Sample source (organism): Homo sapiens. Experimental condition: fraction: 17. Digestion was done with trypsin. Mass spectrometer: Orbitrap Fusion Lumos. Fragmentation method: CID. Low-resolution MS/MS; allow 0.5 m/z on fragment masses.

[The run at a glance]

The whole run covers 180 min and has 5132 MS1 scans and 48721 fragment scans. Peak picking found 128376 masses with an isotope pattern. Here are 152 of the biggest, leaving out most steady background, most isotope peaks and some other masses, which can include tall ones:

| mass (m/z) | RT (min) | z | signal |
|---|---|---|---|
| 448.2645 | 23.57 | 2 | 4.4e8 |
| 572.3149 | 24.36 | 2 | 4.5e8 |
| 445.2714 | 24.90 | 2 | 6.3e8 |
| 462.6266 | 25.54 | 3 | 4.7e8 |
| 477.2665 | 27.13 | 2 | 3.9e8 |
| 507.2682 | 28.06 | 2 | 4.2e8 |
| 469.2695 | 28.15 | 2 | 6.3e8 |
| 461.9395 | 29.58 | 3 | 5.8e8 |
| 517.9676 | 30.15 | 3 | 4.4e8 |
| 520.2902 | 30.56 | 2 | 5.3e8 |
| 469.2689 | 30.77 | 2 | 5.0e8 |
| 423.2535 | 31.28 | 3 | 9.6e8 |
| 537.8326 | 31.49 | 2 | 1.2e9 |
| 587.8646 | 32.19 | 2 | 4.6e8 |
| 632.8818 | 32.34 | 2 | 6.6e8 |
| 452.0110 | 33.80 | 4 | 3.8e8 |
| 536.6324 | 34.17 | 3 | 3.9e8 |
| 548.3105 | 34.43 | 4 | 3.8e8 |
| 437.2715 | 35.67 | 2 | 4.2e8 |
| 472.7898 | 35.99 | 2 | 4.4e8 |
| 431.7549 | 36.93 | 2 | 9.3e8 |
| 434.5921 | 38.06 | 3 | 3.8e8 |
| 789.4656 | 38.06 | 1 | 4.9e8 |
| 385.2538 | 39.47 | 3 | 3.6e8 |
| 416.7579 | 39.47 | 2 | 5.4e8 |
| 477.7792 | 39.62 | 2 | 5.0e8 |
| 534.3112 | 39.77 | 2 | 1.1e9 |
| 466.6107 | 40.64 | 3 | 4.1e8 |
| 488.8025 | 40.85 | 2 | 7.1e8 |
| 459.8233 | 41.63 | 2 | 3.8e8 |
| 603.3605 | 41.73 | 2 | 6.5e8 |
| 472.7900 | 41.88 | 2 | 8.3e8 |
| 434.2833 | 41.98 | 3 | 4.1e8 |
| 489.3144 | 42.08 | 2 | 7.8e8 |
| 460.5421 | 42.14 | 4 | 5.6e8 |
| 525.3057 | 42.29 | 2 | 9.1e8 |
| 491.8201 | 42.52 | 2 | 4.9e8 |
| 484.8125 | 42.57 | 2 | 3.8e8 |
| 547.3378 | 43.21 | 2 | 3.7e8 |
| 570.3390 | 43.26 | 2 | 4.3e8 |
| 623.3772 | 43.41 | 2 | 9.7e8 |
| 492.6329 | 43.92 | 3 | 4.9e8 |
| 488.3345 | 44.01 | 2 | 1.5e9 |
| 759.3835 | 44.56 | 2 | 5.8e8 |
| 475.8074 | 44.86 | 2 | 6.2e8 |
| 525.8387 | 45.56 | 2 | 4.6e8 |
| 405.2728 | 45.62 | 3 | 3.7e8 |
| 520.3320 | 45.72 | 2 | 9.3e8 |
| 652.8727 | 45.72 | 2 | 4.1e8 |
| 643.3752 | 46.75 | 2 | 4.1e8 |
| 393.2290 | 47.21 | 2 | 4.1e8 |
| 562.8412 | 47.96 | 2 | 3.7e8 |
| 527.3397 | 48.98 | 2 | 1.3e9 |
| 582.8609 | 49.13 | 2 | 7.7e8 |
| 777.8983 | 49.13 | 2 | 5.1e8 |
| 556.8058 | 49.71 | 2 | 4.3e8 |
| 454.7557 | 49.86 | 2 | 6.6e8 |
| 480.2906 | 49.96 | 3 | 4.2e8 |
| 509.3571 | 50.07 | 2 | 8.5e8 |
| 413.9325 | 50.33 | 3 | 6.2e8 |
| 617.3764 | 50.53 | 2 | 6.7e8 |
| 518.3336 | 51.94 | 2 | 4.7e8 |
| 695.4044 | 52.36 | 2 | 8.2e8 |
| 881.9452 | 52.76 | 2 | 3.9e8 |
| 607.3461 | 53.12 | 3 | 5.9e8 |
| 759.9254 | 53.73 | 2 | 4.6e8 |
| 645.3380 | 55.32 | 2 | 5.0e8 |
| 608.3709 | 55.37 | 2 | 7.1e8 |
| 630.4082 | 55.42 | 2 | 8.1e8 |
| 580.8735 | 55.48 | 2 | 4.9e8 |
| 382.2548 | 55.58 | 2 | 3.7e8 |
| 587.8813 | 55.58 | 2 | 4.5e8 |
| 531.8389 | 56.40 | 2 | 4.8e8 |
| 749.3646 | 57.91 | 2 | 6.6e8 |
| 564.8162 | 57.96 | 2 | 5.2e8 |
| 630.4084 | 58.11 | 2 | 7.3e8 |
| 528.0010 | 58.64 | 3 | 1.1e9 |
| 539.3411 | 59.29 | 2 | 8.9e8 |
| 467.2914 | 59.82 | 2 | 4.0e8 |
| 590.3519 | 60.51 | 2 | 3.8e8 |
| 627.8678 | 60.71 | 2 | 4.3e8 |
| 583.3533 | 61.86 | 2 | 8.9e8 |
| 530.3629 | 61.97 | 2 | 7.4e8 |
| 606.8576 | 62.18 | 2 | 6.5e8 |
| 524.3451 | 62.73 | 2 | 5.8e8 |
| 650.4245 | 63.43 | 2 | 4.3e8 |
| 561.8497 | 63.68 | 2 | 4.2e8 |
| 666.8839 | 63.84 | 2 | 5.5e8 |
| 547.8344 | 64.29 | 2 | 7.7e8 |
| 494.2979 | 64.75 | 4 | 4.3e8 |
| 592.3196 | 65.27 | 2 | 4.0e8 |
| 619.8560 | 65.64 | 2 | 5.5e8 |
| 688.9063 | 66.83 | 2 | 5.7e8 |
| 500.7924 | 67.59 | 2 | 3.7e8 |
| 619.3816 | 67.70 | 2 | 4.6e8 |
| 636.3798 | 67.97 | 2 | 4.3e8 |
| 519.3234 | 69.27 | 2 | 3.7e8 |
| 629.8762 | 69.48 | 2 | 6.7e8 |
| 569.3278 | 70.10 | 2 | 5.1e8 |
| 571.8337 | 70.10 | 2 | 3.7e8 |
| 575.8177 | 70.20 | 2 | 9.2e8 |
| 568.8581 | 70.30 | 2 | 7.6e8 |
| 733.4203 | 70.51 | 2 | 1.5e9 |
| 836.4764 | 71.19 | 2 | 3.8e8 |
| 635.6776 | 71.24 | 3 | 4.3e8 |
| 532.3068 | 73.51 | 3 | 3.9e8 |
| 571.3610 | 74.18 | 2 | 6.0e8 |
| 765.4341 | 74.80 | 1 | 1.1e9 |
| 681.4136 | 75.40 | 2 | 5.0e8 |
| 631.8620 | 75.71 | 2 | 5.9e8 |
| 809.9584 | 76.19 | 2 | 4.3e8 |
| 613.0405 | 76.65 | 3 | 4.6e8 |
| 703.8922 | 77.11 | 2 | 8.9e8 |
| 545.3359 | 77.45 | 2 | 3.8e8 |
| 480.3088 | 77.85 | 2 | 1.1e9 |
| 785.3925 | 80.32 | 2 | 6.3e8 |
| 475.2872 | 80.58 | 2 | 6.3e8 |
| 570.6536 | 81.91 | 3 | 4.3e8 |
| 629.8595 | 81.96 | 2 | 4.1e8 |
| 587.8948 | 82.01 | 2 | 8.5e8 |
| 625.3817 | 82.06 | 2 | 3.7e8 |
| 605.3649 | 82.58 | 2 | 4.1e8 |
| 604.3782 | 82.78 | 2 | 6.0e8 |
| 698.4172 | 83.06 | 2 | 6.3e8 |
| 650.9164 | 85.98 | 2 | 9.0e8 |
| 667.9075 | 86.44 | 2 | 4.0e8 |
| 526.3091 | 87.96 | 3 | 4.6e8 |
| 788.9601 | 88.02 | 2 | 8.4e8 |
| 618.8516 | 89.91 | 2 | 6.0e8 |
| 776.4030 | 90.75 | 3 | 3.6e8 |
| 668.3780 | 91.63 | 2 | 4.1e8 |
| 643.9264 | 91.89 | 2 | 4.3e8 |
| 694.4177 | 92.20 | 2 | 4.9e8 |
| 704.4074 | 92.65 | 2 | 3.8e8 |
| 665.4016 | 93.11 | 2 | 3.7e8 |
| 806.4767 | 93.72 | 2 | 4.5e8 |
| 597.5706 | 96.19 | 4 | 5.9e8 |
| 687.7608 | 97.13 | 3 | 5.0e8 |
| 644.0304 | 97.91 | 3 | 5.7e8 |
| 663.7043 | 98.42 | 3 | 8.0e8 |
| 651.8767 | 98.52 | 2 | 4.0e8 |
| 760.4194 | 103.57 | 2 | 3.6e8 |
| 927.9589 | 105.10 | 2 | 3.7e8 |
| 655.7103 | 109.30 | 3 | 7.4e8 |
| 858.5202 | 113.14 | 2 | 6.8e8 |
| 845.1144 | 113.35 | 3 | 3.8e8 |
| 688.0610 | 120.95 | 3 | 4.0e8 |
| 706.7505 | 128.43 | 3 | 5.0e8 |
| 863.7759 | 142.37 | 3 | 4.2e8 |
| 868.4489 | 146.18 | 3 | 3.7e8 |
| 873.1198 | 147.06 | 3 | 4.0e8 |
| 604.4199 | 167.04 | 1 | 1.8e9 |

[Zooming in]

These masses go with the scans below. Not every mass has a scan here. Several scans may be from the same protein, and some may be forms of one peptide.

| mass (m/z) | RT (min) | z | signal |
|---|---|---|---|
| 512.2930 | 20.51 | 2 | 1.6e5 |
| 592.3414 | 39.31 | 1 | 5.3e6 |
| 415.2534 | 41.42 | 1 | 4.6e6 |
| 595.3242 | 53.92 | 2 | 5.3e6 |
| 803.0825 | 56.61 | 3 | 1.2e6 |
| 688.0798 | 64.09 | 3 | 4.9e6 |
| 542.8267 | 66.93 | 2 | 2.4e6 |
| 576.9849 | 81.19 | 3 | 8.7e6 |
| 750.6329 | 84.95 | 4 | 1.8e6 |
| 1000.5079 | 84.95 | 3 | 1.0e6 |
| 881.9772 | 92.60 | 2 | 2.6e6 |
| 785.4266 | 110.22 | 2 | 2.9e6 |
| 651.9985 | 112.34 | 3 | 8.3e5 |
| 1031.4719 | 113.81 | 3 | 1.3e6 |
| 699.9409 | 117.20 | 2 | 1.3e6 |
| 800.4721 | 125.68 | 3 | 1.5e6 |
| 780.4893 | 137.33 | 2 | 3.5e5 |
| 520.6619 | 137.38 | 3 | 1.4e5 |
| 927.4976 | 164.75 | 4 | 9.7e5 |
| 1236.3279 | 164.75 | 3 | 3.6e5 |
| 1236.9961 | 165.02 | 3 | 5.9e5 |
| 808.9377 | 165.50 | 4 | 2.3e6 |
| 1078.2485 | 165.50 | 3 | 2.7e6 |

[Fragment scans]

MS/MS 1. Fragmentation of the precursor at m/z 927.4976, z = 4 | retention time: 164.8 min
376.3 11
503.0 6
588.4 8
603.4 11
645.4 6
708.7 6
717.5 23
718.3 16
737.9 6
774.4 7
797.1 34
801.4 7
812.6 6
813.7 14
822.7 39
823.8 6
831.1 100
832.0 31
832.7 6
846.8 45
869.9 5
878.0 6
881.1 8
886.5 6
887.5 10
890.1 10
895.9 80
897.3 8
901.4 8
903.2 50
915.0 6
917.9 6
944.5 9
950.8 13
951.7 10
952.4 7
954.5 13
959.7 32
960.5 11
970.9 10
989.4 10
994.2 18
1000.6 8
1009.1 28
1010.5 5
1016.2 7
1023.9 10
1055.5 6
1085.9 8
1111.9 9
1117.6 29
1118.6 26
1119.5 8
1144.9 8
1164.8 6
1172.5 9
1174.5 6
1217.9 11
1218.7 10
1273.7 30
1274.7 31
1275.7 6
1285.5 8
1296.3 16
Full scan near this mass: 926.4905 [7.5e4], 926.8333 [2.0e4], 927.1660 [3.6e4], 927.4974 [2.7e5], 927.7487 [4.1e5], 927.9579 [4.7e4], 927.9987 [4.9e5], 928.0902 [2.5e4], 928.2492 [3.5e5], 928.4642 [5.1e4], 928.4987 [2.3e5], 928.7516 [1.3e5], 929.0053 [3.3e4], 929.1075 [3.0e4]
Peptide candidates:
  [+229.1629]-TSLLDNMIGVGDM[+15.9949]VLLEPLNEETFINNLK[+229.1629] | fairly confident, 85%
Identified fragments:
376.3 11 y1
503.0 6 ?
588.4 8 ?
603.4 11 y3
645.4 6 ?
708.7 6 ?
717.5 23 y4
718.3 16 ?
737.9 6 ?
774.4 7 ?
797.1 34 ?
801.4 7 ?
812.6 6 ?
813.7 14 ?
822.7 39 ?
823.8 6 ?
831.1 100 y12^2
832.0 31 ?
832.7 6 ?
846.8 45 b14^2
869.9 5 ?
878.0 6 ?
881.1 8 ?
886.5 6 ?
887.5 10 ?
890.1 10 ?
895.9 80 ?
897.3 8 ?
901.4 8 ?
903.2 50 b15^2
915.0 6 ?
917.9 6 ?
944.5 9 ?
950.8 13 ?
951.7 10 ?
952.4 7 ?
954.5 13 ?
959.7 32 b16^2
960.5 11 y6-NH3
970.9 10 ?
989.4 10 ?
994.2 18 ?
1000.6 8 ?
1009.1 28 y15^2
1010.5 5 ?
1016.2 7 ?
1023.9 10 b17^2
1055.5 6 ?
1085.9 8 ?
1111.9 9 ?
1117.6 29 b8
1118.6 26 b8 isotope
1119.5 8 ?
1144.9 8 ?
1164.8 6 ?
1172.5 9 ?
1174.5 6 b9
1217.9 11 y19^2
1218.7 10 ?
1273.7 30 b10
1274.7 31 ?
1275.7 6 ?
1285.5 8 ?
1296.3 16 ?

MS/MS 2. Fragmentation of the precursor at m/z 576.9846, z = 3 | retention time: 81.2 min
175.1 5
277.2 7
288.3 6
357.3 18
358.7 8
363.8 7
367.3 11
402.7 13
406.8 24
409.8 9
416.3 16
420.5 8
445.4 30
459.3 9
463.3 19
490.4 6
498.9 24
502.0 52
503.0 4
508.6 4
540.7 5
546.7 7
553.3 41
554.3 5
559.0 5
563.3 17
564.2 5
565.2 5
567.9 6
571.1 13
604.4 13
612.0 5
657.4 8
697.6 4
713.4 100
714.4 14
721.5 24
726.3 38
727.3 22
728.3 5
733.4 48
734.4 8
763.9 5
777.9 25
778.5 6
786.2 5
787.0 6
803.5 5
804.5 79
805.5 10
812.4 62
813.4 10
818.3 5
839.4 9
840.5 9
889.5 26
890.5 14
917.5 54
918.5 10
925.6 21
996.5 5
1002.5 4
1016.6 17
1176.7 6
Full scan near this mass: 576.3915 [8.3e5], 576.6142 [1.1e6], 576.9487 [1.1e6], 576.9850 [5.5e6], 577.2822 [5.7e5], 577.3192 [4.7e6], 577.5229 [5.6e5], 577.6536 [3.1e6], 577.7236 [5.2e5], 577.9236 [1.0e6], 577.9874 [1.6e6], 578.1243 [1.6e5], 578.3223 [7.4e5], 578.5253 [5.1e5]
Peptide candidates:
  [+229.1629]-IFNEALVC[+57.0215]HQIR | confident, 99%
Identified fragments:
175.1 5 y1
277.2 7 y4^2
288.3 6 y2
357.3 18 y5^2
358.7 8 ?
363.8 7 ?
367.3 11 b4^2
402.7 13 b5^2
406.8 24 y6^2
409.8 9 ?
416.3 16 y3
420.5 8 ?
445.4 30 ?
459.3 9 b6^2
463.3 19 y7^2
490.4 6 b2
498.9 24 y8^2
502.0 52 ?
503.0 4 ?
508.6 4 ?
540.7 5 ?
546.7 7 ?
553.3 41 y4
554.3 5 ?
559.0 5 ?
563.3 17 y9^2
564.2 5 ?
565.2 5 ?
567.9 6 ?
571.1 13 parent-H2O^3
604.4 13 b3
612.0 5 ?
657.4 8 b9^2
697.6 4 ?
713.4 100 y5
714.4 14 y5 isotope
721.5 24 b10^2
726.3 38 ?
727.3 22 ?
728.3 5 ?
733.4 48 b4
734.4 8 b4 isotope
763.9 5 ?
777.9 25 b11^2
778.5 6 ?
786.2 5 ?
787.0 6 ?
803.5 5 ?
804.5 79 b5
805.5 10 b5 isotope
812.4 62 y6
813.4 10 y6 isotope
818.3 5 ?
839.4 9 ?
840.5 9 ?
889.5 26 ?
890.5 14 ?
917.5 54 b6
918.5 10 b6 isotope
925.6 21 y7
996.5 5 y8
1002.5 4 ?
1016.6 17 b7
1176.7 6 b8

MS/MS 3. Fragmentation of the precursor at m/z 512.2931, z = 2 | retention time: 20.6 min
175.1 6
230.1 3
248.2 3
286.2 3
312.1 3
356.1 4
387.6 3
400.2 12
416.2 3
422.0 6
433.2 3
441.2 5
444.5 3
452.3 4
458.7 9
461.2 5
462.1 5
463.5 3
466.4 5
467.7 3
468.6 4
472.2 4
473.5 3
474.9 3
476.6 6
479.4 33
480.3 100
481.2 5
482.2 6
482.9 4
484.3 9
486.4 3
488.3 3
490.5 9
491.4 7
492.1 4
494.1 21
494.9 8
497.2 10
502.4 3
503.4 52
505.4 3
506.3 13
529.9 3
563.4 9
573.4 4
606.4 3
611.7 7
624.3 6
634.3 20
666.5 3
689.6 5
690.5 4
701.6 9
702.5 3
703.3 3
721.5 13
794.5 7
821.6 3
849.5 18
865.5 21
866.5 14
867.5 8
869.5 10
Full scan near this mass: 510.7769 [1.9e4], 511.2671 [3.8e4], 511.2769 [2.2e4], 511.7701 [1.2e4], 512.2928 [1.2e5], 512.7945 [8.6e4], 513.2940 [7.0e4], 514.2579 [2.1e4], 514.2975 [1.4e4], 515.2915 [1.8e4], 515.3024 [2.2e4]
Peptide candidates:
  [+229.1629]-GLYTGQR | tentative, 60%
Identified fragments:
175.1 6 y1
230.1 3 ?
248.2 3 ?
286.2 3 y2-NH3
312.1 3 ?
356.1 4 ?
387.6 3 ?
400.2 12 b2
416.2 3 ?
422.0 6 ?
433.2 3 ?
441.2 5 ?
444.5 3 ?
452.3 4 ?
458.7 9 ?
461.2 5 y4
462.1 5 ?
463.5 3 ?
466.4 5 ?
467.7 3 ?
468.6 4 ?
472.2 4 ?
473.5 3 ?
474.9 3 ?
476.6 6 ?
479.4 33 ?
480.3 100 ?
481.2 5 ?
482.2 6 ?
482.9 4 ?
484.3 9 ?
486.4 3 ?
488.3 3 ?
490.5 9 ?
491.4 7 ?
492.1 4 ?
494.1 21 ?
494.9 8 ?
497.2 10 ?
502.4 3 ?
503.4 52 parent-H2O^2
505.4 3 ?
506.3 13 ?
529.9 3 ?
563.4 9 b3
573.4 4 ?
606.4 3 ?
611.7 7 ?
624.3 6 y5
634.3 20 ?
666.5 3 ?
689.6 5 ?
690.5 4 ?
701.6 9 ?
702.5 3 ?
703.3 3 ?
721.5 13 b5
794.5 7 ?
821.6 3 ?
849.5 18 b6
865.5 21 ?
866.5 14 ?
867.5 8 ?
869.5 10 ?

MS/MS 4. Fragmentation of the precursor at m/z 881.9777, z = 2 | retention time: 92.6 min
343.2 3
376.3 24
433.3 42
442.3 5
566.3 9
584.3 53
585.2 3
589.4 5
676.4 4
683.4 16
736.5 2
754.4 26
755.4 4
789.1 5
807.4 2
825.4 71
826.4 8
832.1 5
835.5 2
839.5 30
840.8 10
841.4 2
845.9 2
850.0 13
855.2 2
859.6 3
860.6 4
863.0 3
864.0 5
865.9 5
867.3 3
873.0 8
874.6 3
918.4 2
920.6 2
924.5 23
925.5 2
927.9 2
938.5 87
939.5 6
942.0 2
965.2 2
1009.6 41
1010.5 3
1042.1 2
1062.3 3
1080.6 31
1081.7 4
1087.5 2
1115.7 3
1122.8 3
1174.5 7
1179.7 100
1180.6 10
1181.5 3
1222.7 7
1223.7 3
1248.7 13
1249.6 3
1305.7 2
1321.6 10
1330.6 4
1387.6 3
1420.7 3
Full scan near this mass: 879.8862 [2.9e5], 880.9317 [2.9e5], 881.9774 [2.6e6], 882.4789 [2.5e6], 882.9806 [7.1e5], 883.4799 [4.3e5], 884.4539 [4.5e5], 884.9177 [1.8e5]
Peptide candidates:
  [+229.1629]-LVM[+15.9949]SYVAAVC[+47.9847]GK[+229.1629] | fairly confident, 90%
Identified fragments:
343.2 3 b1
376.3 24 y1
433.3 42 y2
442.3 5 b2
566.3 9 y3-H2O
584.3 53 y3
585.2 3 y3 isotope
589.4 5 b3
676.4 4 b4
683.4 16 y4
736.5 2 ?
754.4 26 y5
755.4 4 y5 isotope
789.1 5 ?
807.4 2 y6-H2O
825.4 71 y6
826.4 8 y6 isotope
832.1 5 ?
835.5 2 ?
839.5 30 b5
840.8 10 ?
841.4 2 ?
845.9 2 ?
850.0 13 ?
855.2 2 ?
859.6 3 ?
860.6 4 ?
863.0 3 ?
864.0 5 ?
865.9 5 ?
867.3 3 ?
873.0 8 parent-H2O^2
874.6 3 ?
918.4 2 ?
920.6 2 b6-H2O
924.5 23 y7
925.5 2 y7 isotope
927.9 2 ?
938.5 87 b6
939.5 6 b6 isotope
942.0 2 ?
965.2 2 ?
1009.6 41 b7
1010.5 3 b7 isotope
1042.1 2 ?
1062.3 3 ?
1080.6 31 b8
1081.7 4 b8 isotope
1087.5 2 y8
1115.7 3 ?
1122.8 3 ?
1174.5 7 y9
1179.7 100 b9
1180.6 10 b9 isotope
1181.5 3 ?
1222.7 7 ?
1223.7 3 ?
1248.7 13 ?
1249.6 3 ?
1305.7 2 ?
1321.6 10 y10
1330.6 4 b10
1387.6 3 b11
1420.7 3 y11

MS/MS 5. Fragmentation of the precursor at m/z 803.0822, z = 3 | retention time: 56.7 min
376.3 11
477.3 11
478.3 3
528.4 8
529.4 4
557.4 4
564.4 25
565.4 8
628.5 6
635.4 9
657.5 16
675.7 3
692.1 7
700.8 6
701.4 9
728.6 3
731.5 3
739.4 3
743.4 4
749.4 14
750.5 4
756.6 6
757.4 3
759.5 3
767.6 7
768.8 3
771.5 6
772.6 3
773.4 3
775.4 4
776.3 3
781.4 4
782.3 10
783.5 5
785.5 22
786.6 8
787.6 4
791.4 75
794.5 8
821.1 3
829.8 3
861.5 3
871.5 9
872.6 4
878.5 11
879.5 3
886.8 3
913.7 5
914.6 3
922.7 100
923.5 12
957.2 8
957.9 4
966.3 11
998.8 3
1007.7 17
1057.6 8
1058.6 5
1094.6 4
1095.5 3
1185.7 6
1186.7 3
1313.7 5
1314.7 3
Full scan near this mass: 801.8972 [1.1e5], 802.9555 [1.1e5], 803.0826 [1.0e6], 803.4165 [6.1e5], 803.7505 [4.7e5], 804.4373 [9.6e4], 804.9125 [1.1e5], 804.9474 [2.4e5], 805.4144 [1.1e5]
Peptide candidates:
  [+229.1629]-ITIADQGEQQSEENASTK[+229.1629] | confident, 99%
Identified fragments:
376.3 11 y1
477.3 11 y2
478.3 3 y2 isotope
528.4 8 ?
529.4 4 ?
557.4 4 b3
564.4 25 y3
565.4 8 y3 isotope
628.5 6 b4
635.4 9 y4
657.5 16 b10^2
675.7 3 ?
692.1 7 ?
700.8 6 b11^2
701.4 9 ?
728.6 3 ?
731.5 3 ?
739.4 3 ?
743.4 4 b5
749.4 14 y5
750.5 4 y5 isotope
756.6 6 ?
757.4 3 ?
759.5 3 ?
767.6 7 ?
768.8 3 ?
771.5 6 ?
772.6 3 ?
773.4 3 ?
775.4 4 ?
776.3 3 ?
781.4 4 ?
782.3 10 ?
783.5 5 ?
785.5 22 ?
786.6 8 ?
787.6 4 ?
791.4 75 ?
794.5 8 ?
821.1 3 ?
829.8 3 ?
861.5 3 ?
871.5 9 b6
872.6 4 b6 isotope
878.5 11 y6
879.5 3 y6 isotope
886.8 3 ?
913.7 5 ?
914.6 3 ?
922.7 100 b15^2
923.5 12 ?
957.2 8 b16-H2O^2
957.9 4 ?
966.3 11 b16^2
998.8 3 ?
1007.7 17 ?
1057.6 8 b8
1058.6 5 b8 isotope
1094.6 4 y8
1095.5 3 y8 isotope
1185.7 6 b9
1186.7 3 b9 isotope
1313.7 5 b10
1314.7 3 b10 isotope

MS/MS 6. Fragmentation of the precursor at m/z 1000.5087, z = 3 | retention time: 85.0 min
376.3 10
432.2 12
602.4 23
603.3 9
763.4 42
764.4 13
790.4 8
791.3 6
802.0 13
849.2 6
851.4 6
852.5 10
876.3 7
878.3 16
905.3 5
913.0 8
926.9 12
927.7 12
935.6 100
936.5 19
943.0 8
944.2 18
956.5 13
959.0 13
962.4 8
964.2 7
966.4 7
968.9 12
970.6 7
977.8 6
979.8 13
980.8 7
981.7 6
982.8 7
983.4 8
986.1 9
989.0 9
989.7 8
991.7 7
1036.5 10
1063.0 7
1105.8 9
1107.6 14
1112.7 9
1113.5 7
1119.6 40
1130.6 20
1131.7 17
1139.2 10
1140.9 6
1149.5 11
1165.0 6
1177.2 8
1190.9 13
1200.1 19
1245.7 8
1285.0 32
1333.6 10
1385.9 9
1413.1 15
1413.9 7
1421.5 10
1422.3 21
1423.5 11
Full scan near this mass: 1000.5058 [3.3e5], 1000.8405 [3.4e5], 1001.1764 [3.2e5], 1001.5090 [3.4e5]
Peptide candidates:
  [+229.1629]-SDSEDIC[+57.0215]LFTK[+229.1629]DEPNSTPEK[+229.1629] | confident, 99%
Identified fragments:
376.3 10 y1
432.2 12 b2
602.4 23 y3
603.3 9 y3 isotope
763.4 42 b5
764.4 13 b5 isotope
790.4 8 y5
791.3 6 ?
802.0 13 y10^2
849.2 6 ?
851.4 6 ?
852.5 10 y11^2
876.3 7 b6
878.3 16 b11^2
905.3 5 ?
913.0 8 ?
926.9 12 ?
927.7 12 ?
935.6 100 b12^2
936.5 19 ?
943.0 8 ?
944.2 18 ?
956.5 13 ?
959.0 13 ?
962.4 8 ?
964.2 7 ?
966.4 7 ?
968.9 12 ?
970.6 7 ?
977.8 6 ?
979.8 13 ?
980.8 7 ?
981.7 6 ?
982.8 7 y13^2
983.4 8 y7-H2O
986.1 9 ?
989.0 9 ?
989.7 8 ?
991.7 7 ?
1036.5 10 b7
1063.0 7 y14^2
1105.8 9 b15^2
1107.6 14 ?
1112.7 9 y8-H2O
1113.5 7 ?
1119.6 40 y15^2
1130.6 20 y8
1131.7 17 y8 isotope
1139.2 10 ?
1140.9 6 ?
1149.5 11 b8
1165.0 6 ?
1177.2 8 ?
1190.9 13 b17-H2O^2
1200.1 19 b17^2
1245.7 8 y9
1285.0 32 y18^2
1333.6 10 ?
1385.9 9 ?
1413.1 15 ?
1413.9 7 ?
1421.5 10 ?
1422.3 21 ?
1423.5 11 ?

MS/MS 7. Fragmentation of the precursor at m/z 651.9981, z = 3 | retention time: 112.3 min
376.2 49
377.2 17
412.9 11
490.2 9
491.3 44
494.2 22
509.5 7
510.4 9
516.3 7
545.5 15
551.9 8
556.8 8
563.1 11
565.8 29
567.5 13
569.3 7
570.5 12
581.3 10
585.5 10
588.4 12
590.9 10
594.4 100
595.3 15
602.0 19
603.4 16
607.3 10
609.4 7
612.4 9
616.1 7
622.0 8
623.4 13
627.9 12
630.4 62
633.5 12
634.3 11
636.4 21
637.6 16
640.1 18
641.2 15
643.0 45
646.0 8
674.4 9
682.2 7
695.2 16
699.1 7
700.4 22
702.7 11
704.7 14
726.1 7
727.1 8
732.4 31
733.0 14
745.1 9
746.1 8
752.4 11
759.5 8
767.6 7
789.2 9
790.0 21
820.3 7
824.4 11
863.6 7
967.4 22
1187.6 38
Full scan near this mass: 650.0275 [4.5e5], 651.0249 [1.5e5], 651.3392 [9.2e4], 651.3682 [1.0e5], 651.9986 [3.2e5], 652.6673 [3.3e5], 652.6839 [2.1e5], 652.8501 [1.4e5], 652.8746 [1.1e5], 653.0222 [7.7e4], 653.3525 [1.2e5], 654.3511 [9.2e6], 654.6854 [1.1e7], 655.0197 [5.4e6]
Peptide candidates:
  [+229.1629]-FPEC[+57.0215]GFYGLYDK[+229.1629] | confident, 99%
Identified fragments:
376.2 49 y1
377.2 17 ?
412.9 11 y5^2
490.2 9 ?
491.3 44 y2
494.2 22 y6^2
509.5 7 ?
510.4 9 ?
516.3 7 ?
545.5 15 ?
551.9 8 ?
556.8 8 b7-H2O^2
563.1 11 ?
565.8 29 b7^2
567.5 13 ?
569.3 7 ?
570.5 12 ?
581.3 10 ?
585.5 10 ?
588.4 12 ?
590.9 10 ?
594.4 100 b8^2
595.3 15 ?
602.0 19 ?
603.4 16 b3
607.3 10 ?
609.4 7 ?
612.4 9 ?
616.1 7 ?
622.0 8 ?
623.4 13 ?
627.9 12 ?
630.4 62 ?
633.5 12 ?
634.3 11 ?
636.4 21 ?
637.6 16 ?
640.1 18 ?
641.2 15 ?
643.0 45 ?
646.0 8 parent-H2O^3
674.4 9 ?
682.2 7 ?
695.2 16 ?
699.1 7 ?
700.4 22 ?
702.7 11 ?
704.7 14 ?
726.1 7 ?
727.1 8 ?
732.4 31 b10^2
733.0 14 ?
745.1 9 ?
746.1 8 ?
752.4 11 ?
759.5 8 ?
767.6 7 y4
789.2 9 ?
790.0 21 ?
820.3 7 b5
824.4 11 y5
863.6 7 ?
967.4 22 b6
1187.6 38 b8

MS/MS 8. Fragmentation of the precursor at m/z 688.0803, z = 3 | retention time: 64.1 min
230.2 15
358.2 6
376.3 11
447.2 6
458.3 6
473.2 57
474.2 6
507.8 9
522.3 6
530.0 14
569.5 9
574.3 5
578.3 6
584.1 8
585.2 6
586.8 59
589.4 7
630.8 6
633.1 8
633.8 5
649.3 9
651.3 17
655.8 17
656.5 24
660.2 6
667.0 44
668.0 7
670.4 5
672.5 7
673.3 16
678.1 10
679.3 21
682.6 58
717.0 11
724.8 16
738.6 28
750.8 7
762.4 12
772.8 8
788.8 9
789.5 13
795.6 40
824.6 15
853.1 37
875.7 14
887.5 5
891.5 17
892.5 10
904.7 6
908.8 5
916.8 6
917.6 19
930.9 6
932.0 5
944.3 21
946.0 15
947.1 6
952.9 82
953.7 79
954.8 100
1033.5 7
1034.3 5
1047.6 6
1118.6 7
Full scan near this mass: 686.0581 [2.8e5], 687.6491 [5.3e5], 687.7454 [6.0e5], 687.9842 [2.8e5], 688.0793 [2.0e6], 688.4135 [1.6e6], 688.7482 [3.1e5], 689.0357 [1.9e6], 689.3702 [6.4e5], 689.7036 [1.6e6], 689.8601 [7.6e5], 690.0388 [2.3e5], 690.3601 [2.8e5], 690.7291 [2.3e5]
Peptide candidates:
  [+229.1629]-QGAYLEINK[+229.1629]NPK[+229.1629] | confident, 99%
Identified fragments:
230.2 15 ?
358.2 6 ?
376.3 11 y1
447.2 6 ?
458.3 6 a3
473.2 57 y2
474.2 6 y2 isotope
507.8 9 ?
522.3 6 ?
530.0 14 y5^2
569.5 9 ?
574.3 5 ?
578.3 6 ?
584.1 8 ?
585.2 6 ?
586.8 59 y6^2
589.4 7 ?
630.8 6 ?
633.1 8 ?
633.8 5 ?
649.3 9 b4
651.3 17 y7^2
655.8 17 ?
656.5 24 ?
660.2 6 ?
667.0 44 ?
668.0 7 ?
670.4 5 ?
672.5 7 ?
673.3 16 ?
678.1 10 ?
679.3 21 ?
682.6 58 ?
717.0 11 ?
724.8 16 ?
738.6 28 b9^2
750.8 7 ?
762.4 12 b5
772.8 8 ?
788.8 9 y9^2
789.5 13 ?
795.6 40 b10^2
824.6 15 y10^2
853.1 37 y11^2
875.7 14 ?
887.5 5 ?
891.5 17 b6
892.5 10 b6 isotope
904.7 6 ?
908.8 5 ?
916.8 6 ?
917.6 19 ?
930.9 6 ?
932.0 5 ?
944.3 21 y4
946.0 15 ?
947.1 6 ?
952.9 82 ?
953.7 79 ?
954.8 100 ?
1033.5 7 ?
1034.3 5 ?
1047.6 6 ?
1118.6 7 b8

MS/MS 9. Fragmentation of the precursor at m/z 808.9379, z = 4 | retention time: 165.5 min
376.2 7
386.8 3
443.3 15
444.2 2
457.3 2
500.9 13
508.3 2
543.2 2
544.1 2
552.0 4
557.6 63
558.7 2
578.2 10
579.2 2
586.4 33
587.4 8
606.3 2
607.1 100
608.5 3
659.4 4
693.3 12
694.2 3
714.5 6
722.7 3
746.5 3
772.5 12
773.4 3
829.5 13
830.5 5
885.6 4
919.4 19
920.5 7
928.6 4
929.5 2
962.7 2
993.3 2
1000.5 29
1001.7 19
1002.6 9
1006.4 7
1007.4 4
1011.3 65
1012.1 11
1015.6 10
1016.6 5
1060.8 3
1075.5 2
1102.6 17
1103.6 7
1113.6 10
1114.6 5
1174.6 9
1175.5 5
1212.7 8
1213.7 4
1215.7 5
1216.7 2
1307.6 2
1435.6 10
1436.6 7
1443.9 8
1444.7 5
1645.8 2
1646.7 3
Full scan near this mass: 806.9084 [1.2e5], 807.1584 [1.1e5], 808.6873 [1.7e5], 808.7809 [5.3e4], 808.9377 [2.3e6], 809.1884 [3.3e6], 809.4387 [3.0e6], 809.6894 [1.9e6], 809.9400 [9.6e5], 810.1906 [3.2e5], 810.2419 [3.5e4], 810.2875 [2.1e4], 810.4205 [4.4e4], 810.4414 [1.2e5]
Peptide candidates:
  [+229.1629]-NLSDLIDLVPSLC[+47.9847]EDLLSSVDQPLK[+229.1629] | leaning, 75%
Identified fragments:
376.2 7 y1
386.8 3 ?
443.3 15 b6^2
444.2 2 ?
457.3 2 b2
500.9 13 b7^2
508.3 2 ?
543.2 2 ?
544.1 2 ?
552.0 4 y8^2
557.6 63 b8^2
558.7 2 ?
578.2 10 ?
579.2 2 ?
586.4 33 y3
587.4 8 y3 isotope
606.3 2 ?
607.1 100 b9^2
608.5 3 y9^2
659.4 4 b4
693.3 12 ?
694.2 3 ?
714.5 6 y4
722.7 3 y11^2
746.5 3 b12-H2O^2
772.5 12 b5
773.4 3 b5 isotope
829.5 13 y5
830.5 5 y5 isotope
885.6 4 b6
919.4 19 y14^2
920.5 7 ?
928.6 4 y6
929.5 2 y6 isotope
962.7 2 ?
993.3 2 ?
1000.5 29 b7
1001.7 19 b7 isotope
1002.6 9 ?
1006.4 7 ?
1007.4 4 ?
1011.3 65 y16^2
1012.1 11 ?
1015.6 10 y7
1016.6 5 y7 isotope
1060.8 3 y17^2
1075.5 2 ?
1102.6 17 y8
1103.6 7 y8 isotope
1113.6 10 b8
1114.6 5 b8 isotope
1174.6 9 y19^2
1175.5 5 ?
1212.7 8 b9
1213.7 4 b9 isotope
1215.7 5 y9
1216.7 2 y9 isotope
1307.6 2 ?
1435.6 10 ?
1436.6 7 ?
1443.9 8 y11
1444.7 5 y11 isotope
1645.8 2 ?
1646.7 3 ?

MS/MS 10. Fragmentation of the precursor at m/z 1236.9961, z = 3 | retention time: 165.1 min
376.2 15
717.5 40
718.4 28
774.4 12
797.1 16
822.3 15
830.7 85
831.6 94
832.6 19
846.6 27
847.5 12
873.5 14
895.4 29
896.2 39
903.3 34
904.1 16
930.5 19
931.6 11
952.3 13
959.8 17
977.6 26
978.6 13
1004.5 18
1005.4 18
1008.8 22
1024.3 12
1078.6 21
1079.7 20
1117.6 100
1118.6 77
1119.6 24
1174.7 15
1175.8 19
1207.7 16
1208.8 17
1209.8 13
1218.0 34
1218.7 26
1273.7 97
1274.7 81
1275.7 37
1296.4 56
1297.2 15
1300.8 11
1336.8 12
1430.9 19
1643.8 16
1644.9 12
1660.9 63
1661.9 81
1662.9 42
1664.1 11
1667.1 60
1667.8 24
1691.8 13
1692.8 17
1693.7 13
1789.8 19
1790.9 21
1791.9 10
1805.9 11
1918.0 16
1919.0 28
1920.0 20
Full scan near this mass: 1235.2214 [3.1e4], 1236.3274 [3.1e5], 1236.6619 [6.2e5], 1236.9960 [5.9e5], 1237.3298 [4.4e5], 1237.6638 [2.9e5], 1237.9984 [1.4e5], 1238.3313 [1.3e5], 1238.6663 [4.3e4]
Peptide candidates:
  [+229.1629]-TSLLDNMIGVGDM[+15.9949]VLLEPLN[+0.9840]EETFINNLK[+229.1629] at M+1 | tentative, 55%
  [+229.1629]-TSLLDNMIGVGDM[+15.9949]VLLEPLNEETFINNLK[+229.1629] at M+2 | doubtful, 35%
Identified fragments (first sequence):
376.2 15 y1
717.5 40 y4
718.4 28 ?
774.4 12 ?
797.1 16 b13^2
822.3 15 ?
830.7 85 y5
831.6 94 y12^2
832.6 19 ?
846.6 27 b14^2
847.5 12 ?
873.5 14 b6
895.4 29 ?
896.2 39 y13^2
903.3 34 b15^2
904.1 16 ?
930.5 19 ?
931.6 11 ?
952.3 13 ?
959.8 17 b16^2
977.6 26 y6
978.6 13 y6 isotope
1004.5 18 b7
1005.4 18 ?
1008.8 22 ?
1024.3 12 b17^2
1078.6 21 y7
1079.7 20 ?
1117.6 100 b8
1118.6 77 b8 isotope
1119.6 24 ?
1174.7 15 b9
1175.8 19 ?
1207.7 16 y8
1208.8 17 ?
1209.8 13 ?
1218.0 34 y19^2
1218.7 26 ?
1273.7 97 b10
1274.7 81 b10 isotope
1275.7 37 ?
1296.4 56 y21^2
1297.2 15 ?
1300.8 11 ?
1336.8 12 y9
1430.9 19 b24-H2O^2
1643.8 16 y12-H2O
1644.9 12 ?
1660.9 63 ?
1661.9 81 y12
1662.9 42 y12 isotope
1664.1 11 ?
1667.1 60 b28^2
1667.8 24 ?
1691.8 13 b14
1692.8 17 b14 isotope
1693.7 13 ?
1789.8 19 ?
1790.9 21 ?
1791.9 10 ?
1805.9 11 ?
1918.0 16 b16
1919.0 28 ?
1920.0 20 ?

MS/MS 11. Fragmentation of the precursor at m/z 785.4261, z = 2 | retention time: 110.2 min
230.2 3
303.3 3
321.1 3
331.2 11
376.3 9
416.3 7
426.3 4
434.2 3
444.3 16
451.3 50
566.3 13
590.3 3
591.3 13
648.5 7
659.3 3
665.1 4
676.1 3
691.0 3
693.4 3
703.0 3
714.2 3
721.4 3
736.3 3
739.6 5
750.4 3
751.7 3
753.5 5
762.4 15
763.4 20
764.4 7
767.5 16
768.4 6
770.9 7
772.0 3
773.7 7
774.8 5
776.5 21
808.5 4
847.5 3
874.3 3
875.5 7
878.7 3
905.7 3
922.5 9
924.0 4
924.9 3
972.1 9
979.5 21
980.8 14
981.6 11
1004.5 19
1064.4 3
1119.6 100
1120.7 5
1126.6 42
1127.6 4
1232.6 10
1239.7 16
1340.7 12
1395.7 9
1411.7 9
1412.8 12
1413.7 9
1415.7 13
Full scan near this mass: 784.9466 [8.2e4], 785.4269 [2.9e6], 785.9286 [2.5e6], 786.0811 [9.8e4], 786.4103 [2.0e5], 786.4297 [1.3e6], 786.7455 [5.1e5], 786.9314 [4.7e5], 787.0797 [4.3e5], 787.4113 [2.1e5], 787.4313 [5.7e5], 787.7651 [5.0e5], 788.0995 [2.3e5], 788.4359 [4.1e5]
Peptide candidates:
  [+229.1629]-TIFGNIEDIYR | confident, 99%
Identified fragments:
230.2 3 ?
303.3 3 a1
321.1 3 y2-NH3
331.2 11 b1
376.3 9 ?
416.3 7 a2
426.3 4 b2-H2O
434.2 3 y3-NH3
444.3 16 b2
451.3 50 y3
566.3 13 y4
590.3 3 ?
591.3 13 b3
648.5 7 b4
659.3 3 ?
665.1 4 ?
676.1 3 ?
691.0 3 ?
693.4 3 ?
703.0 3 ?
714.2 3 ?
721.4 3 ?
736.3 3 ?
739.6 5 ?
750.4 3 ?
751.7 3 ?
753.5 5 ?
762.4 15 b5
763.4 20 ?
764.4 7 ?
767.5 16 ?
768.4 6 ?
770.9 7 ?
772.0 3 ?
773.7 7 ?
774.8 5 ?
776.5 21 parent-H2O^2
808.5 4 y6
847.5 3 a6
874.3 3 ?
875.5 7 b6
878.7 3 ?
905.7 3 ?
922.5 9 y7
924.0 4 ?
924.9 3 ?
972.1 9 ?
979.5 21 y8
980.8 14 ?
981.6 11 ?
1004.5 19 b7
1064.4 3 ?
1119.6 100 b8
1120.7 5 b8 isotope
1126.6 42 y9
1127.6 4 y9 isotope
1232.6 10 b9
1239.7 16 y10
1340.7 12 ?
1395.7 9 b10
1411.7 9 ?
1412.8 12 ?
1413.7 9 ?
1415.7 13 ?

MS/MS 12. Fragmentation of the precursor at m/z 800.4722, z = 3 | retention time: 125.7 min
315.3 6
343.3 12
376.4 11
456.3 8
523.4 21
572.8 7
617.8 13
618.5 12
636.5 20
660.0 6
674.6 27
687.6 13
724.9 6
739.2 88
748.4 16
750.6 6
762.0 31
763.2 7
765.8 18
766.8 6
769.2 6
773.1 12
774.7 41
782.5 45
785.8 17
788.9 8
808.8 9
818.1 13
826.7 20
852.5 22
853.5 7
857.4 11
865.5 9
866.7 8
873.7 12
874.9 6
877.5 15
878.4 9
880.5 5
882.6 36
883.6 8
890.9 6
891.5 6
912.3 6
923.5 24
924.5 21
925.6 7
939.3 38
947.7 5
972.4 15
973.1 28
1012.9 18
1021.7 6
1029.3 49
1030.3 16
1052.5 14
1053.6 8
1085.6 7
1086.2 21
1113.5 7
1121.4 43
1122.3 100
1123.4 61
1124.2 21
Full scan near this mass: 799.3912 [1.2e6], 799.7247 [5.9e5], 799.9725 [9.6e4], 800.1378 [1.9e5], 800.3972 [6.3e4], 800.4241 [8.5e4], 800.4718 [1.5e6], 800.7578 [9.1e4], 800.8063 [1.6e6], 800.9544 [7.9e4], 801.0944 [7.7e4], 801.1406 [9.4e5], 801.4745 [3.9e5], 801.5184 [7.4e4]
Peptide candidates:
  [+229.1629]-LIYEEK[+229.1629]LEASELFK[+229.1629] | confident, 99%
Identified fragments:
315.3 6 a1
343.3 12 b1
376.4 11 y1
456.3 8 b2
523.4 21 y2
572.8 7 ?
617.8 13 ?
618.5 12 ?
636.5 20 y3
660.0 6 ?
674.6 27 b7^2
687.6 13 ?
724.9 6 ?
739.2 88 b8^2
748.4 16 b4
750.6 6 ?
762.0 31 y9^2
763.2 7 ?
765.8 18 ?
766.8 6 ?
769.2 6 ?
773.1 12 ?
774.7 41 b9^2
782.5 45 ?
785.8 17 ?
788.9 8 ?
808.8 9 ?
818.1 13 ?
826.7 20 y10^2
852.5 22 y5
853.5 7 y5 isotope
857.4 11 ?
865.5 9 ?
866.7 8 ?
873.7 12 b11-H2O^2
874.9 6 ?
877.5 15 b5
878.4 9 b5 isotope
880.5 5 ?
882.6 36 b11^2
883.6 8 ?
890.9 6 ?
891.5 6 ?
912.3 6 ?
923.5 24 y6
924.5 21 ?
925.6 7 ?
939.3 38 b12^2
947.7 5 ?
972.4 15 y12^2
973.1 28 ?
1012.9 18 b13^2
1021.7 6 ?
1029.3 49 y13^2
1030.3 16 ?
1052.5 14 y7
1053.6 8 y7 isotope
1085.6 7 ?
1086.2 21 ?
1113.5 7 ?
1121.4 43 ?
1122.3 100 ?
1123.4 61 ?
1124.2 21 ?

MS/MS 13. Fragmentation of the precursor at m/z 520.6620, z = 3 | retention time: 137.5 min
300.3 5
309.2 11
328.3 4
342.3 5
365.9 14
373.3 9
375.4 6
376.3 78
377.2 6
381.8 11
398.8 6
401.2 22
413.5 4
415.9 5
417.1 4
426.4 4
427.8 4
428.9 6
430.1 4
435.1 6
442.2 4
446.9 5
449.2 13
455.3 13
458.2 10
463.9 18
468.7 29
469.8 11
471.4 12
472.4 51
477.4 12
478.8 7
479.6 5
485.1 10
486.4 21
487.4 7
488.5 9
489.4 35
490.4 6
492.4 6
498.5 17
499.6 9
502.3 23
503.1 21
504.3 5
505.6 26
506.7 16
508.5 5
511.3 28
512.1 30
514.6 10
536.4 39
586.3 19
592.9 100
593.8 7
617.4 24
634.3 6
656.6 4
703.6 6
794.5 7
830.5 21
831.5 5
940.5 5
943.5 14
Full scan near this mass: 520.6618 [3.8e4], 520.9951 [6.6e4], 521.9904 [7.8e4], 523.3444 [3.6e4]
Peptide candidates:
  [+229.1629]-WAVPFIQIK[+229.1629] | confident, 99%
Identified fragments:
300.3 5 ?
309.2 11 ?
328.3 4 ?
342.3 5 b4^2
365.9 14 y4^2
373.3 9 ?
375.4 6 ?
376.3 78 y1
377.2 6 y1 isotope
381.8 11 ?
398.8 6 ?
401.2 22 ?
413.5 4 ?
415.9 5 b5^2
417.1 4 ?
426.4 4 ?
427.8 4 ?
428.9 6 ?
430.1 4 ?
435.1 6 ?
442.2 4 ?
446.9 5 ?
449.2 13 ?
455.3 13 ?
458.2 10 ?
463.9 18 ?
468.7 29 ?
469.8 11 ?
471.4 12 y2-H2O
472.4 51 b6^2
477.4 12 ?
478.8 7 ?
479.6 5 ?
485.1 10 ?
486.4 21 ?
487.4 7 ?
488.5 9 ?
489.4 35 y2
490.4 6 y2 isotope
492.4 6 ?
498.5 17 ?
499.6 9 ?
502.3 23 ?
503.1 21 ?
504.3 5 ?
505.6 26 ?
506.7 16 ?
508.5 5 ?
511.3 28 ?
512.1 30 ?
514.6 10 ?
536.4 39 b7^2
586.3 19 b3
592.9 100 b8^2
593.8 7 ?
617.4 24 y3
634.3 6 ?
656.6 4 ?
703.6 6 ?
794.5 7 ?
830.5 21 b5
831.5 5 b5 isotope
940.5 5 ?
943.5 14 b6

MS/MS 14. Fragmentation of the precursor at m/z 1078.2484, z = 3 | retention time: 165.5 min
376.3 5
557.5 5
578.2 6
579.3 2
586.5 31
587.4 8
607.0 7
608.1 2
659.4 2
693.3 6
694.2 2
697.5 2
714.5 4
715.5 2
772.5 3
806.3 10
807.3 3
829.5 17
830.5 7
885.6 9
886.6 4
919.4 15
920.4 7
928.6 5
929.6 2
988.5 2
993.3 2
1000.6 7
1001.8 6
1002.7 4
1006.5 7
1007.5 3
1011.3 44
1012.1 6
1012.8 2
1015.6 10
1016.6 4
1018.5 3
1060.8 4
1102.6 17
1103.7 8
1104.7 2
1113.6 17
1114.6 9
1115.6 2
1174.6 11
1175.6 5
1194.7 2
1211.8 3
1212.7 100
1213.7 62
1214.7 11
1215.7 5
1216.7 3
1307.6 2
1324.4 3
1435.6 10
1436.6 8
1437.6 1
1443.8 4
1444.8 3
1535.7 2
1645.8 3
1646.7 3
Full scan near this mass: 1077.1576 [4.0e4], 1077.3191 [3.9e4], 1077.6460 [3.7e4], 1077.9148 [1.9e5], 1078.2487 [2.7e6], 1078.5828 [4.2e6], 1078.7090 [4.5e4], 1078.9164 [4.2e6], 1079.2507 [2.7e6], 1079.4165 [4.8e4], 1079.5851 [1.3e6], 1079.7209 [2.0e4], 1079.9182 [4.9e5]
Peptide candidates:
  [+229.1629]-NLSDLIDLVPSLC[+47.9847]EDLLSSVDQPLK[+229.1629] | leaning, 75%
Identified fragments:
376.3 5 y1
557.5 5 ?
578.2 6 ?
579.3 2 ?
586.5 31 y3
587.4 8 y3 isotope
607.0 7 ?
608.1 2 ?
659.4 2 b4
693.3 6 ?
694.2 2 ?
697.5 2 ?
714.5 4 y4
715.5 2 y4 isotope
772.5 3 b5
806.3 10 ?
807.3 3 ?
829.5 17 y5
830.5 7 y5 isotope
885.6 9 b6
886.6 4 ?
919.4 15 y14^2
920.4 7 ?
928.6 5 y6
929.6 2 y6 isotope
988.5 2 ?
993.3 2 ?
1000.6 7 b7
1001.8 6 ?
1002.7 4 ?
1006.5 7 ?
1007.5 3 ?
1011.3 44 y16^2
1012.1 6 ?
1012.8 2 ?
1015.6 10 y7
1016.6 4 y7 isotope
1018.5 3 ?
1060.8 4 y17^2
1102.6 17 y8
1103.7 8 y8 isotope
1104.7 2 ?
1113.6 17 b8
1114.6 9 b8 isotope
1115.6 2 ?
1174.6 11 y19^2
1175.6 5 ?
1194.7 2 b9-H2O
1211.8 3 ?
1212.7 100 b9
1213.7 62 b9 isotope
1214.7 11 ?
1215.7 5 ?
1216.7 3 ?
1307.6 2 ?
1324.4 3 b22^2
1435.6 10 ?
1436.6 8 ?
1437.6 1 ?
1443.8 4 y11
1444.8 3 y11 isotope
1535.7 2 ?
1645.8 3 ?
1646.7 3 ?

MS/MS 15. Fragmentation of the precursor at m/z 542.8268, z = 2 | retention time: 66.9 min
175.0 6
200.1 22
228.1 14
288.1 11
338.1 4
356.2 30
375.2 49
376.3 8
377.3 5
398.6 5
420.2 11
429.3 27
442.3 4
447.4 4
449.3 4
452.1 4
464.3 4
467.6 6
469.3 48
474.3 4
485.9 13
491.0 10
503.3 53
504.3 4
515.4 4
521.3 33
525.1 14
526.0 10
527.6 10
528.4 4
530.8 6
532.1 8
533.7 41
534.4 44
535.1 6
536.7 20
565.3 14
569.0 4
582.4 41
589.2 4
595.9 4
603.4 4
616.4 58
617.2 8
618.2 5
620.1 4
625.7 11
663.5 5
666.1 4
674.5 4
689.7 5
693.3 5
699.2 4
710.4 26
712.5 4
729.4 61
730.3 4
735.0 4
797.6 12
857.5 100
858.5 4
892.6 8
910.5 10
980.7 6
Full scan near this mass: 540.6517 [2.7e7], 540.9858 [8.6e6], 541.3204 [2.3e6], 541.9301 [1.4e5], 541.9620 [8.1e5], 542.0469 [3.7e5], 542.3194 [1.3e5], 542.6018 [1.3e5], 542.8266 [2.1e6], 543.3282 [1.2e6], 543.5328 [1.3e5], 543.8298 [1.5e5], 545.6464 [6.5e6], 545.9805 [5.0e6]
Peptide candidates: unknown

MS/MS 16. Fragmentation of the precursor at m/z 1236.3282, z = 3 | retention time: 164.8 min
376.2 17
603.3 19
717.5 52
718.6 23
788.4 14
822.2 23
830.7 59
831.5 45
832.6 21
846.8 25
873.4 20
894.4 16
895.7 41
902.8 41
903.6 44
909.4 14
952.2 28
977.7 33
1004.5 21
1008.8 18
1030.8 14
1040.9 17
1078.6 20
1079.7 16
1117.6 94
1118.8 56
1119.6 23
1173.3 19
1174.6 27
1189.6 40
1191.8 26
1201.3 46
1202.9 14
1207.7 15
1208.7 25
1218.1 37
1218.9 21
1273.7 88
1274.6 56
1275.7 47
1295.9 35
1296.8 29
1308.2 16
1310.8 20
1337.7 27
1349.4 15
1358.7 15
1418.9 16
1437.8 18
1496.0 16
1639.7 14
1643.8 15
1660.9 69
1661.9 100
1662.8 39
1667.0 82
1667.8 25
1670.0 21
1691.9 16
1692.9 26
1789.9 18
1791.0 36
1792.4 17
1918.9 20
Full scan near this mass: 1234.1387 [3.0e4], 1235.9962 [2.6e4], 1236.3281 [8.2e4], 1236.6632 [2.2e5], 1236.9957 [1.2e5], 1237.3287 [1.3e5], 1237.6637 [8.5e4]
Same neutral mass as scan 1, at another charge and at about the same time. The peaks in common include that scan's b10, b14^2, b15^2, y1, y3, y4, y15^2 and y19^2.
Peptide candidates:
  [+229.1629]-TSLLDNMIGVGDM[+15.9949]VLLEPLNEETFINNLK[+229.1629] | confident, 98%
Identified fragments:
376.2 17 y1
603.3 19 y3
717.5 52 y4
718.6 23 y4 isotope
788.4 14 ?
822.2 23 ?
830.7 59 y5
831.5 45 ?
832.6 21 ?
846.8 25 b14^2
873.4 20 b6
894.4 16 ?
895.7 41 y13^2
902.8 41 b15^2
903.6 44 ?
909.4 14 ?
952.2 28 y14^2
977.7 33 y6
1004.5 21 b7
1008.8 18 y15^2
1030.8 14 ?
1040.9 17 ?
1078.6 20 y7
1079.7 16 y7 isotope
1117.6 94 b8
1118.8 56 ?
1119.6 23 ?
1173.3 19 ?
1174.6 27 b9
1189.6 40 y18^2
1191.8 26 ?
1201.3 46 ?
1202.9 14 ?
1207.7 15 y8
1208.7 25 y19-H2O^2
1218.1 37 y19^2
1218.9 21 ?
1273.7 88 b10
1274.6 56 b10 isotope
1275.7 47 ?
1295.9 35 y21^2
1296.8 29 ?
1308.2 16 ?
1310.8 20 ?
1337.7 27 ?
1349.4 15 ?
1358.7 15 ?
1418.9 16 ?
1437.8 18 ?
1496.0 16 b25^2
1639.7 14 ?
1643.8 15 y12-NH3
1660.9 69 y12
1661.9 100 ?
1662.8 39 ?
1667.0 82 ?
1667.8 25 ?
1670.0 21 ?
1691.9 16 b14
1692.9 26 ?
1789.9 18 y13
1791.0 36 ?
1792.4 17 ?
1918.9 20 ?

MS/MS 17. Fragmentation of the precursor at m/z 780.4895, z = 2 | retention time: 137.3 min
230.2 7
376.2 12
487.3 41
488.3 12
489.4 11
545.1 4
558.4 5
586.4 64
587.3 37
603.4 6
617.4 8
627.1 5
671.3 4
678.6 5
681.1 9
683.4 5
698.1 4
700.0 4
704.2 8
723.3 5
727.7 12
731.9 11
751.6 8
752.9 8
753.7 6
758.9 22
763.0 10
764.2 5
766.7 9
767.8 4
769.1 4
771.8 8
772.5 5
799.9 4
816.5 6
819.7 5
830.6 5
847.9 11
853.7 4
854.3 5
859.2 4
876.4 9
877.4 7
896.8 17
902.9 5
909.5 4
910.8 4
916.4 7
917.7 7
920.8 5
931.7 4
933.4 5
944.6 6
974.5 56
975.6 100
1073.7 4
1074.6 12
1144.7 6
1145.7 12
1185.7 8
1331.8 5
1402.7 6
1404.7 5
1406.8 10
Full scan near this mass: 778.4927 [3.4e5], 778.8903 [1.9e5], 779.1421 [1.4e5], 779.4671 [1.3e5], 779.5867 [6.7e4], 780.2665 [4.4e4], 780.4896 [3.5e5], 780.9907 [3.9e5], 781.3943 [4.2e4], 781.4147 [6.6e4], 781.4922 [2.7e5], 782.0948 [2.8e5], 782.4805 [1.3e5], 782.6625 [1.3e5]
Same neutral mass as scan 13, at another charge and at about the same time. Recurring here: scan 13's b3, y1 and y3.
Peptide candidates:
  [+229.1629]-WAVPFIQIK[+229.1629] | confident, 99%
Identified fragments:
230.2 7 ?
376.2 12 y1
487.3 41 b2
488.3 12 b2 isotope
489.4 11 ?
545.1 4 ?
558.4 5 a3
586.4 64 b3
587.3 37 ?
603.4 6 ?
617.4 8 y3
627.1 5 ?
671.3 4 ?
678.6 5 ?
681.1 9 ?
683.4 5 b4
698.1 4 ?
700.0 4 ?
704.2 8 ?
723.3 5 ?
727.7 12 ?
731.9 11 ?
751.6 8 ?
752.9 8 ?
753.7 6 ?
758.9 22 ?
763.0 10 ?
764.2 5 ?
766.7 9 ?
767.8 4 ?
769.1 4 ?
771.8 8 ?
772.5 5 ?
799.9 4 ?
816.5 6 ?
819.7 5 ?
830.6 5 ?
847.9 11 ?
853.7 4 ?
854.3 5 ?
859.2 4 ?
876.4 9 ?
877.4 7 ?
896.8 17 ?
902.9 5 ?
909.5 4 ?
910.8 4 ?
916.4 7 ?
917.7 7 ?
920.8 5 ?
931.7 4 ?
933.4 5 ?
944.6 6 ?
974.5 56 y6
975.6 100 ?
1073.7 4 y7
1074.6 12 ?
1144.7 6 y8
1145.7 12 ?
1185.7 8 ?
1331.8 5 ?
1402.7 6 ?
1404.7 5 ?
1406.8 10 ?

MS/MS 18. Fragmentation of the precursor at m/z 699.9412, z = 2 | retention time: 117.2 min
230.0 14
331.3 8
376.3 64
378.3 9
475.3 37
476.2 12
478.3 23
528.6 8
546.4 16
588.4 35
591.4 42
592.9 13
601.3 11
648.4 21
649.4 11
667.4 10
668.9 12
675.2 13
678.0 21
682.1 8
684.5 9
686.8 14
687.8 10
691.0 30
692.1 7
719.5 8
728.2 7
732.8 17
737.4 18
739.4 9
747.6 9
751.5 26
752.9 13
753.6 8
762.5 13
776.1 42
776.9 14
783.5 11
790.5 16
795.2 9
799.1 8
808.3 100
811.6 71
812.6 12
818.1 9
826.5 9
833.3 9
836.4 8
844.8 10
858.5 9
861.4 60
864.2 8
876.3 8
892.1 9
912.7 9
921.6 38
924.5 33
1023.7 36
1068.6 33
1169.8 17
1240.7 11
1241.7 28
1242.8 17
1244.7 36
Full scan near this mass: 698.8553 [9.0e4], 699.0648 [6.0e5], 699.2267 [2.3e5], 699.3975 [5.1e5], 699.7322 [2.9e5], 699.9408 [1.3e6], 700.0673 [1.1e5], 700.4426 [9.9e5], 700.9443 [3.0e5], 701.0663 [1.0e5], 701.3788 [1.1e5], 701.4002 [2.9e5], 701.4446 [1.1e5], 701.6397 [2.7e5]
Peptide candidates:
  [+229.1629]-TFLGYLVK[+229.1629] | confident, 99%
Identified fragments:
230.0 14 ?
331.3 8 b1
376.3 64 y1
378.3 9 ?
475.3 37 y2
476.2 12 y2 isotope
478.3 23 b2
528.6 8 ?
546.4 16 ?
588.4 35 y3
591.4 42 b3
592.9 13 ?
601.3 11 ?
648.4 21 b4
649.4 11 b4 isotope
667.4 10 ?
668.9 12 ?
675.2 13 ?
678.0 21 ?
682.1 8 ?
684.5 9 ?
686.8 14 ?
687.8 10 ?
691.0 30 parent-H2O^2
692.1 7 ?
719.5 8 ?
728.2 7 ?
732.8 17 ?
737.4 18 ?
739.4 9 ?
747.6 9 ?
751.5 26 y4
752.9 13 ?
753.6 8 ?
762.5 13 ?
776.1 42 ?
776.9 14 ?
783.5 11 a5
790.5 16 ?
795.2 9 ?
799.1 8 ?
808.3 100 ?
811.6 71 b5
812.6 12 b5 isotope
818.1 9 ?
826.5 9 ?
833.3 9 ?
836.4 8 ?
844.8 10 ?
858.5 9 ?
861.4 60 ?
864.2 8 ?
876.3 8 ?
892.1 9 ?
912.7 9 ?
921.6 38 y6
924.5 33 b6
1023.7 36 b7
1068.6 33 y7
1169.8 17 ?
1240.7 11 ?
1241.7 28 ?
1242.8 17 ?
1244.7 36 ?

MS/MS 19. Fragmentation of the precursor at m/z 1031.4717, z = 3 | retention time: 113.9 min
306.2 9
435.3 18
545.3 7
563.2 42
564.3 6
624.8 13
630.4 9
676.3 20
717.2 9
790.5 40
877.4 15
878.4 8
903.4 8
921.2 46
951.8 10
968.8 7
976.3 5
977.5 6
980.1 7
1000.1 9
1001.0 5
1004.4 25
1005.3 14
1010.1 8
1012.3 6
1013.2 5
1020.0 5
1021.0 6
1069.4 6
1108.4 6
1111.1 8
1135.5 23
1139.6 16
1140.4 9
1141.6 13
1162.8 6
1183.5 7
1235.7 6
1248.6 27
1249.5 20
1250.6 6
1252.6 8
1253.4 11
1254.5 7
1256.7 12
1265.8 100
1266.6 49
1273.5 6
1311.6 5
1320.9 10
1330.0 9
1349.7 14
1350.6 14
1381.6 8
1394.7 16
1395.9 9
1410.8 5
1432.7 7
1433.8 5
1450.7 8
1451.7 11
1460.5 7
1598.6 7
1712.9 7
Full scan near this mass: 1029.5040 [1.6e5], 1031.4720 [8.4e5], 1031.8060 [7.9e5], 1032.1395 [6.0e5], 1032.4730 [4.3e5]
Peptide candidates:
  [+229.1629]-EAQNTC[+57.0215]AMLTTFNEIDM[+15.9949]SNIQEMR | confident, 99%
Identified fragments:
306.2 9 y2
435.3 18 y3
545.3 7 y4-H2O
563.2 42 y4
564.3 6 y4 isotope
624.8 13 b9^2
630.4 9 ?
676.3 20 y5
717.2 9 ?
790.5 40 y6 or b12-H2O^2
877.4 15 y7
878.4 8 y7 isotope
903.4 8 ?
921.2 46 b14^2
951.8 10 ?
968.8 7 ?
976.3 5 ?
977.5 6 b15^2
980.1 7 ?
1000.1 9 ?
1001.0 5 ?
1004.4 25 b7
1005.3 14 b7 isotope
1010.1 8 ?
1012.3 6 ?
1013.2 5 ?
1020.0 5 ?
1021.0 6 ?
1069.4 6 ?
1108.4 6 b17^2
1111.1 8 ?
1135.5 23 b8
1139.6 16 y9
1140.4 9 y9 isotope
1141.6 13 ?
1162.8 6 ?
1183.5 7 ?
1235.7 6 ?
1248.6 27 b9
1249.5 20 b9 isotope
1250.6 6 ?
1252.6 8 y10
1253.4 11 ?
1254.5 7 ?
1256.7 12 b20-H2O^2
1265.8 100 b20^2
1266.6 49 ?
1273.5 6 ?
1311.6 5 ?
1320.9 10 b21-H2O^2
1330.0 9 b21^2
1349.7 14 b10
1350.6 14 b10 isotope
1381.6 8 y11
1394.7 16 ?
1395.9 9 ?
1410.8 5 ?
1432.7 7 b11-H2O
1433.8 5 b11-H2O isotope
1450.7 8 b11
1451.7 11 ?
1460.5 7 ?
1598.6 7 ?
1712.9 7 ?

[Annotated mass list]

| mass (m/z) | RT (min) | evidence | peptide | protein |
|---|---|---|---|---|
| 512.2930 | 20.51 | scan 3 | [+229.1629]-GLYTGQR (uncertain) | - |
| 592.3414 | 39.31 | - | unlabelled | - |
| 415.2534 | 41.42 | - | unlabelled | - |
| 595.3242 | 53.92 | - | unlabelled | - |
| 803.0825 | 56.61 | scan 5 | [+229.1629]-ITIADQGEQQSEENASTK[+229.1629] | POLR2M |
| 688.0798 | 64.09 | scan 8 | [+229.1629]-QGAYLEINK[+229.1629]NPK[+229.1629] | MYO1B |
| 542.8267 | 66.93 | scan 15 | unlabelled | - |
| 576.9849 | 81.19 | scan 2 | [+229.1629]-IFNEALVC[+57.0215]HQIR | MYO1B |
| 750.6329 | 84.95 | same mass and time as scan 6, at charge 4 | [+229.1629]-SDSEDIC[+57.0215]LFTK[+229.1629]DEPNSTPEK[+229.1629] | RSL1D1 |
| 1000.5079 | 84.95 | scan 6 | [+229.1629]-SDSEDIC[+57.0215]LFTK[+229.1629]DEPNSTPEK[+229.1629] | RSL1D1 |
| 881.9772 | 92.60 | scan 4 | [+229.1629]-LVM[+15.9949]SYVAAVC[+47.9847]GK[+229.1629] | MYO1B (or a close relative) |
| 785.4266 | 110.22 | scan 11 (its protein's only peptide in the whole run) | [+229.1629]-TIFGNIEDIYR | ARHGEF4 (rests on one peptide) |
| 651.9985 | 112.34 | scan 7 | [+229.1629]-FPEC[+57.0215]GFYGLYDK[+229.1629] | PRKD2 |
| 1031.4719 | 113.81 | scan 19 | [+229.1629]-EAQNTC[+57.0215]AMLTTFNEIDM[+15.9949]SNIQEMR | DLST |
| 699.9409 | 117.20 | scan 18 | [+229.1629]-TFLGYLVK[+229.1629] | EPG5 |
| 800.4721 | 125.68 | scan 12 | [+229.1629]-LIYEEK[+229.1629]LEASELFK[+229.1629] | MYO1B |
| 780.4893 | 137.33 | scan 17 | [+229.1629]-WAVPFIQIK[+229.1629] | EPG5 |
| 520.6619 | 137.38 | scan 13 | [+229.1629]-WAVPFIQIK[+229.1629] | EPG5 |
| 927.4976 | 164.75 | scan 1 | [+229.1629]-TSLLDNMIGVGDM[+15.9949]VLLEPLNEETFINNLK[+229.1629] | MYO1B |
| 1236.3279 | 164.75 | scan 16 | [+229.1629]-TSLLDNMIGVGDM[+15.9949]VLLEPLNEETFINNLK[+229.1629] | MYO1B |
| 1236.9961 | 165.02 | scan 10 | [+229.1629]-TSLLDNMIGVGDM[+15.9949]VLLEPLN[+0.9840]EETFINNLK[+229.1629] at M+1 (uncertain) | MYO1B |
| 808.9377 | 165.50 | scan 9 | [+229.1629]-NLSDLIDLVPSLC[+47.9847]EDLLSSVDQPLK[+229.1629] (uncertain) | CAPZB, if the peptide is right |
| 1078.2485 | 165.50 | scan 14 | [+229.1629]-NLSDLIDLVPSLC[+47.9847]EDLLSSVDQPLK[+229.1629] (uncertain) | CAPZB, if the peptide is right |

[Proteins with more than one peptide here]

- Scans 1, 2, 4, 8, 10, 12 and 16: 5 peptides of Unconventional myosin-Ib (MYO1B, O43795). These scans cover residues 8-36, 120-131, 606-617, 936-949 and 964-975 of its 1136 residues. 1 of the peptides could also come from a close relative.
- Scans 13, 17 and 18: 2 peptides of Ectopic P granules protein 5 homolog (EPG5, Q9HCE0). These scans cover residues 493-501 and 1929-1936 of its 2579 residues.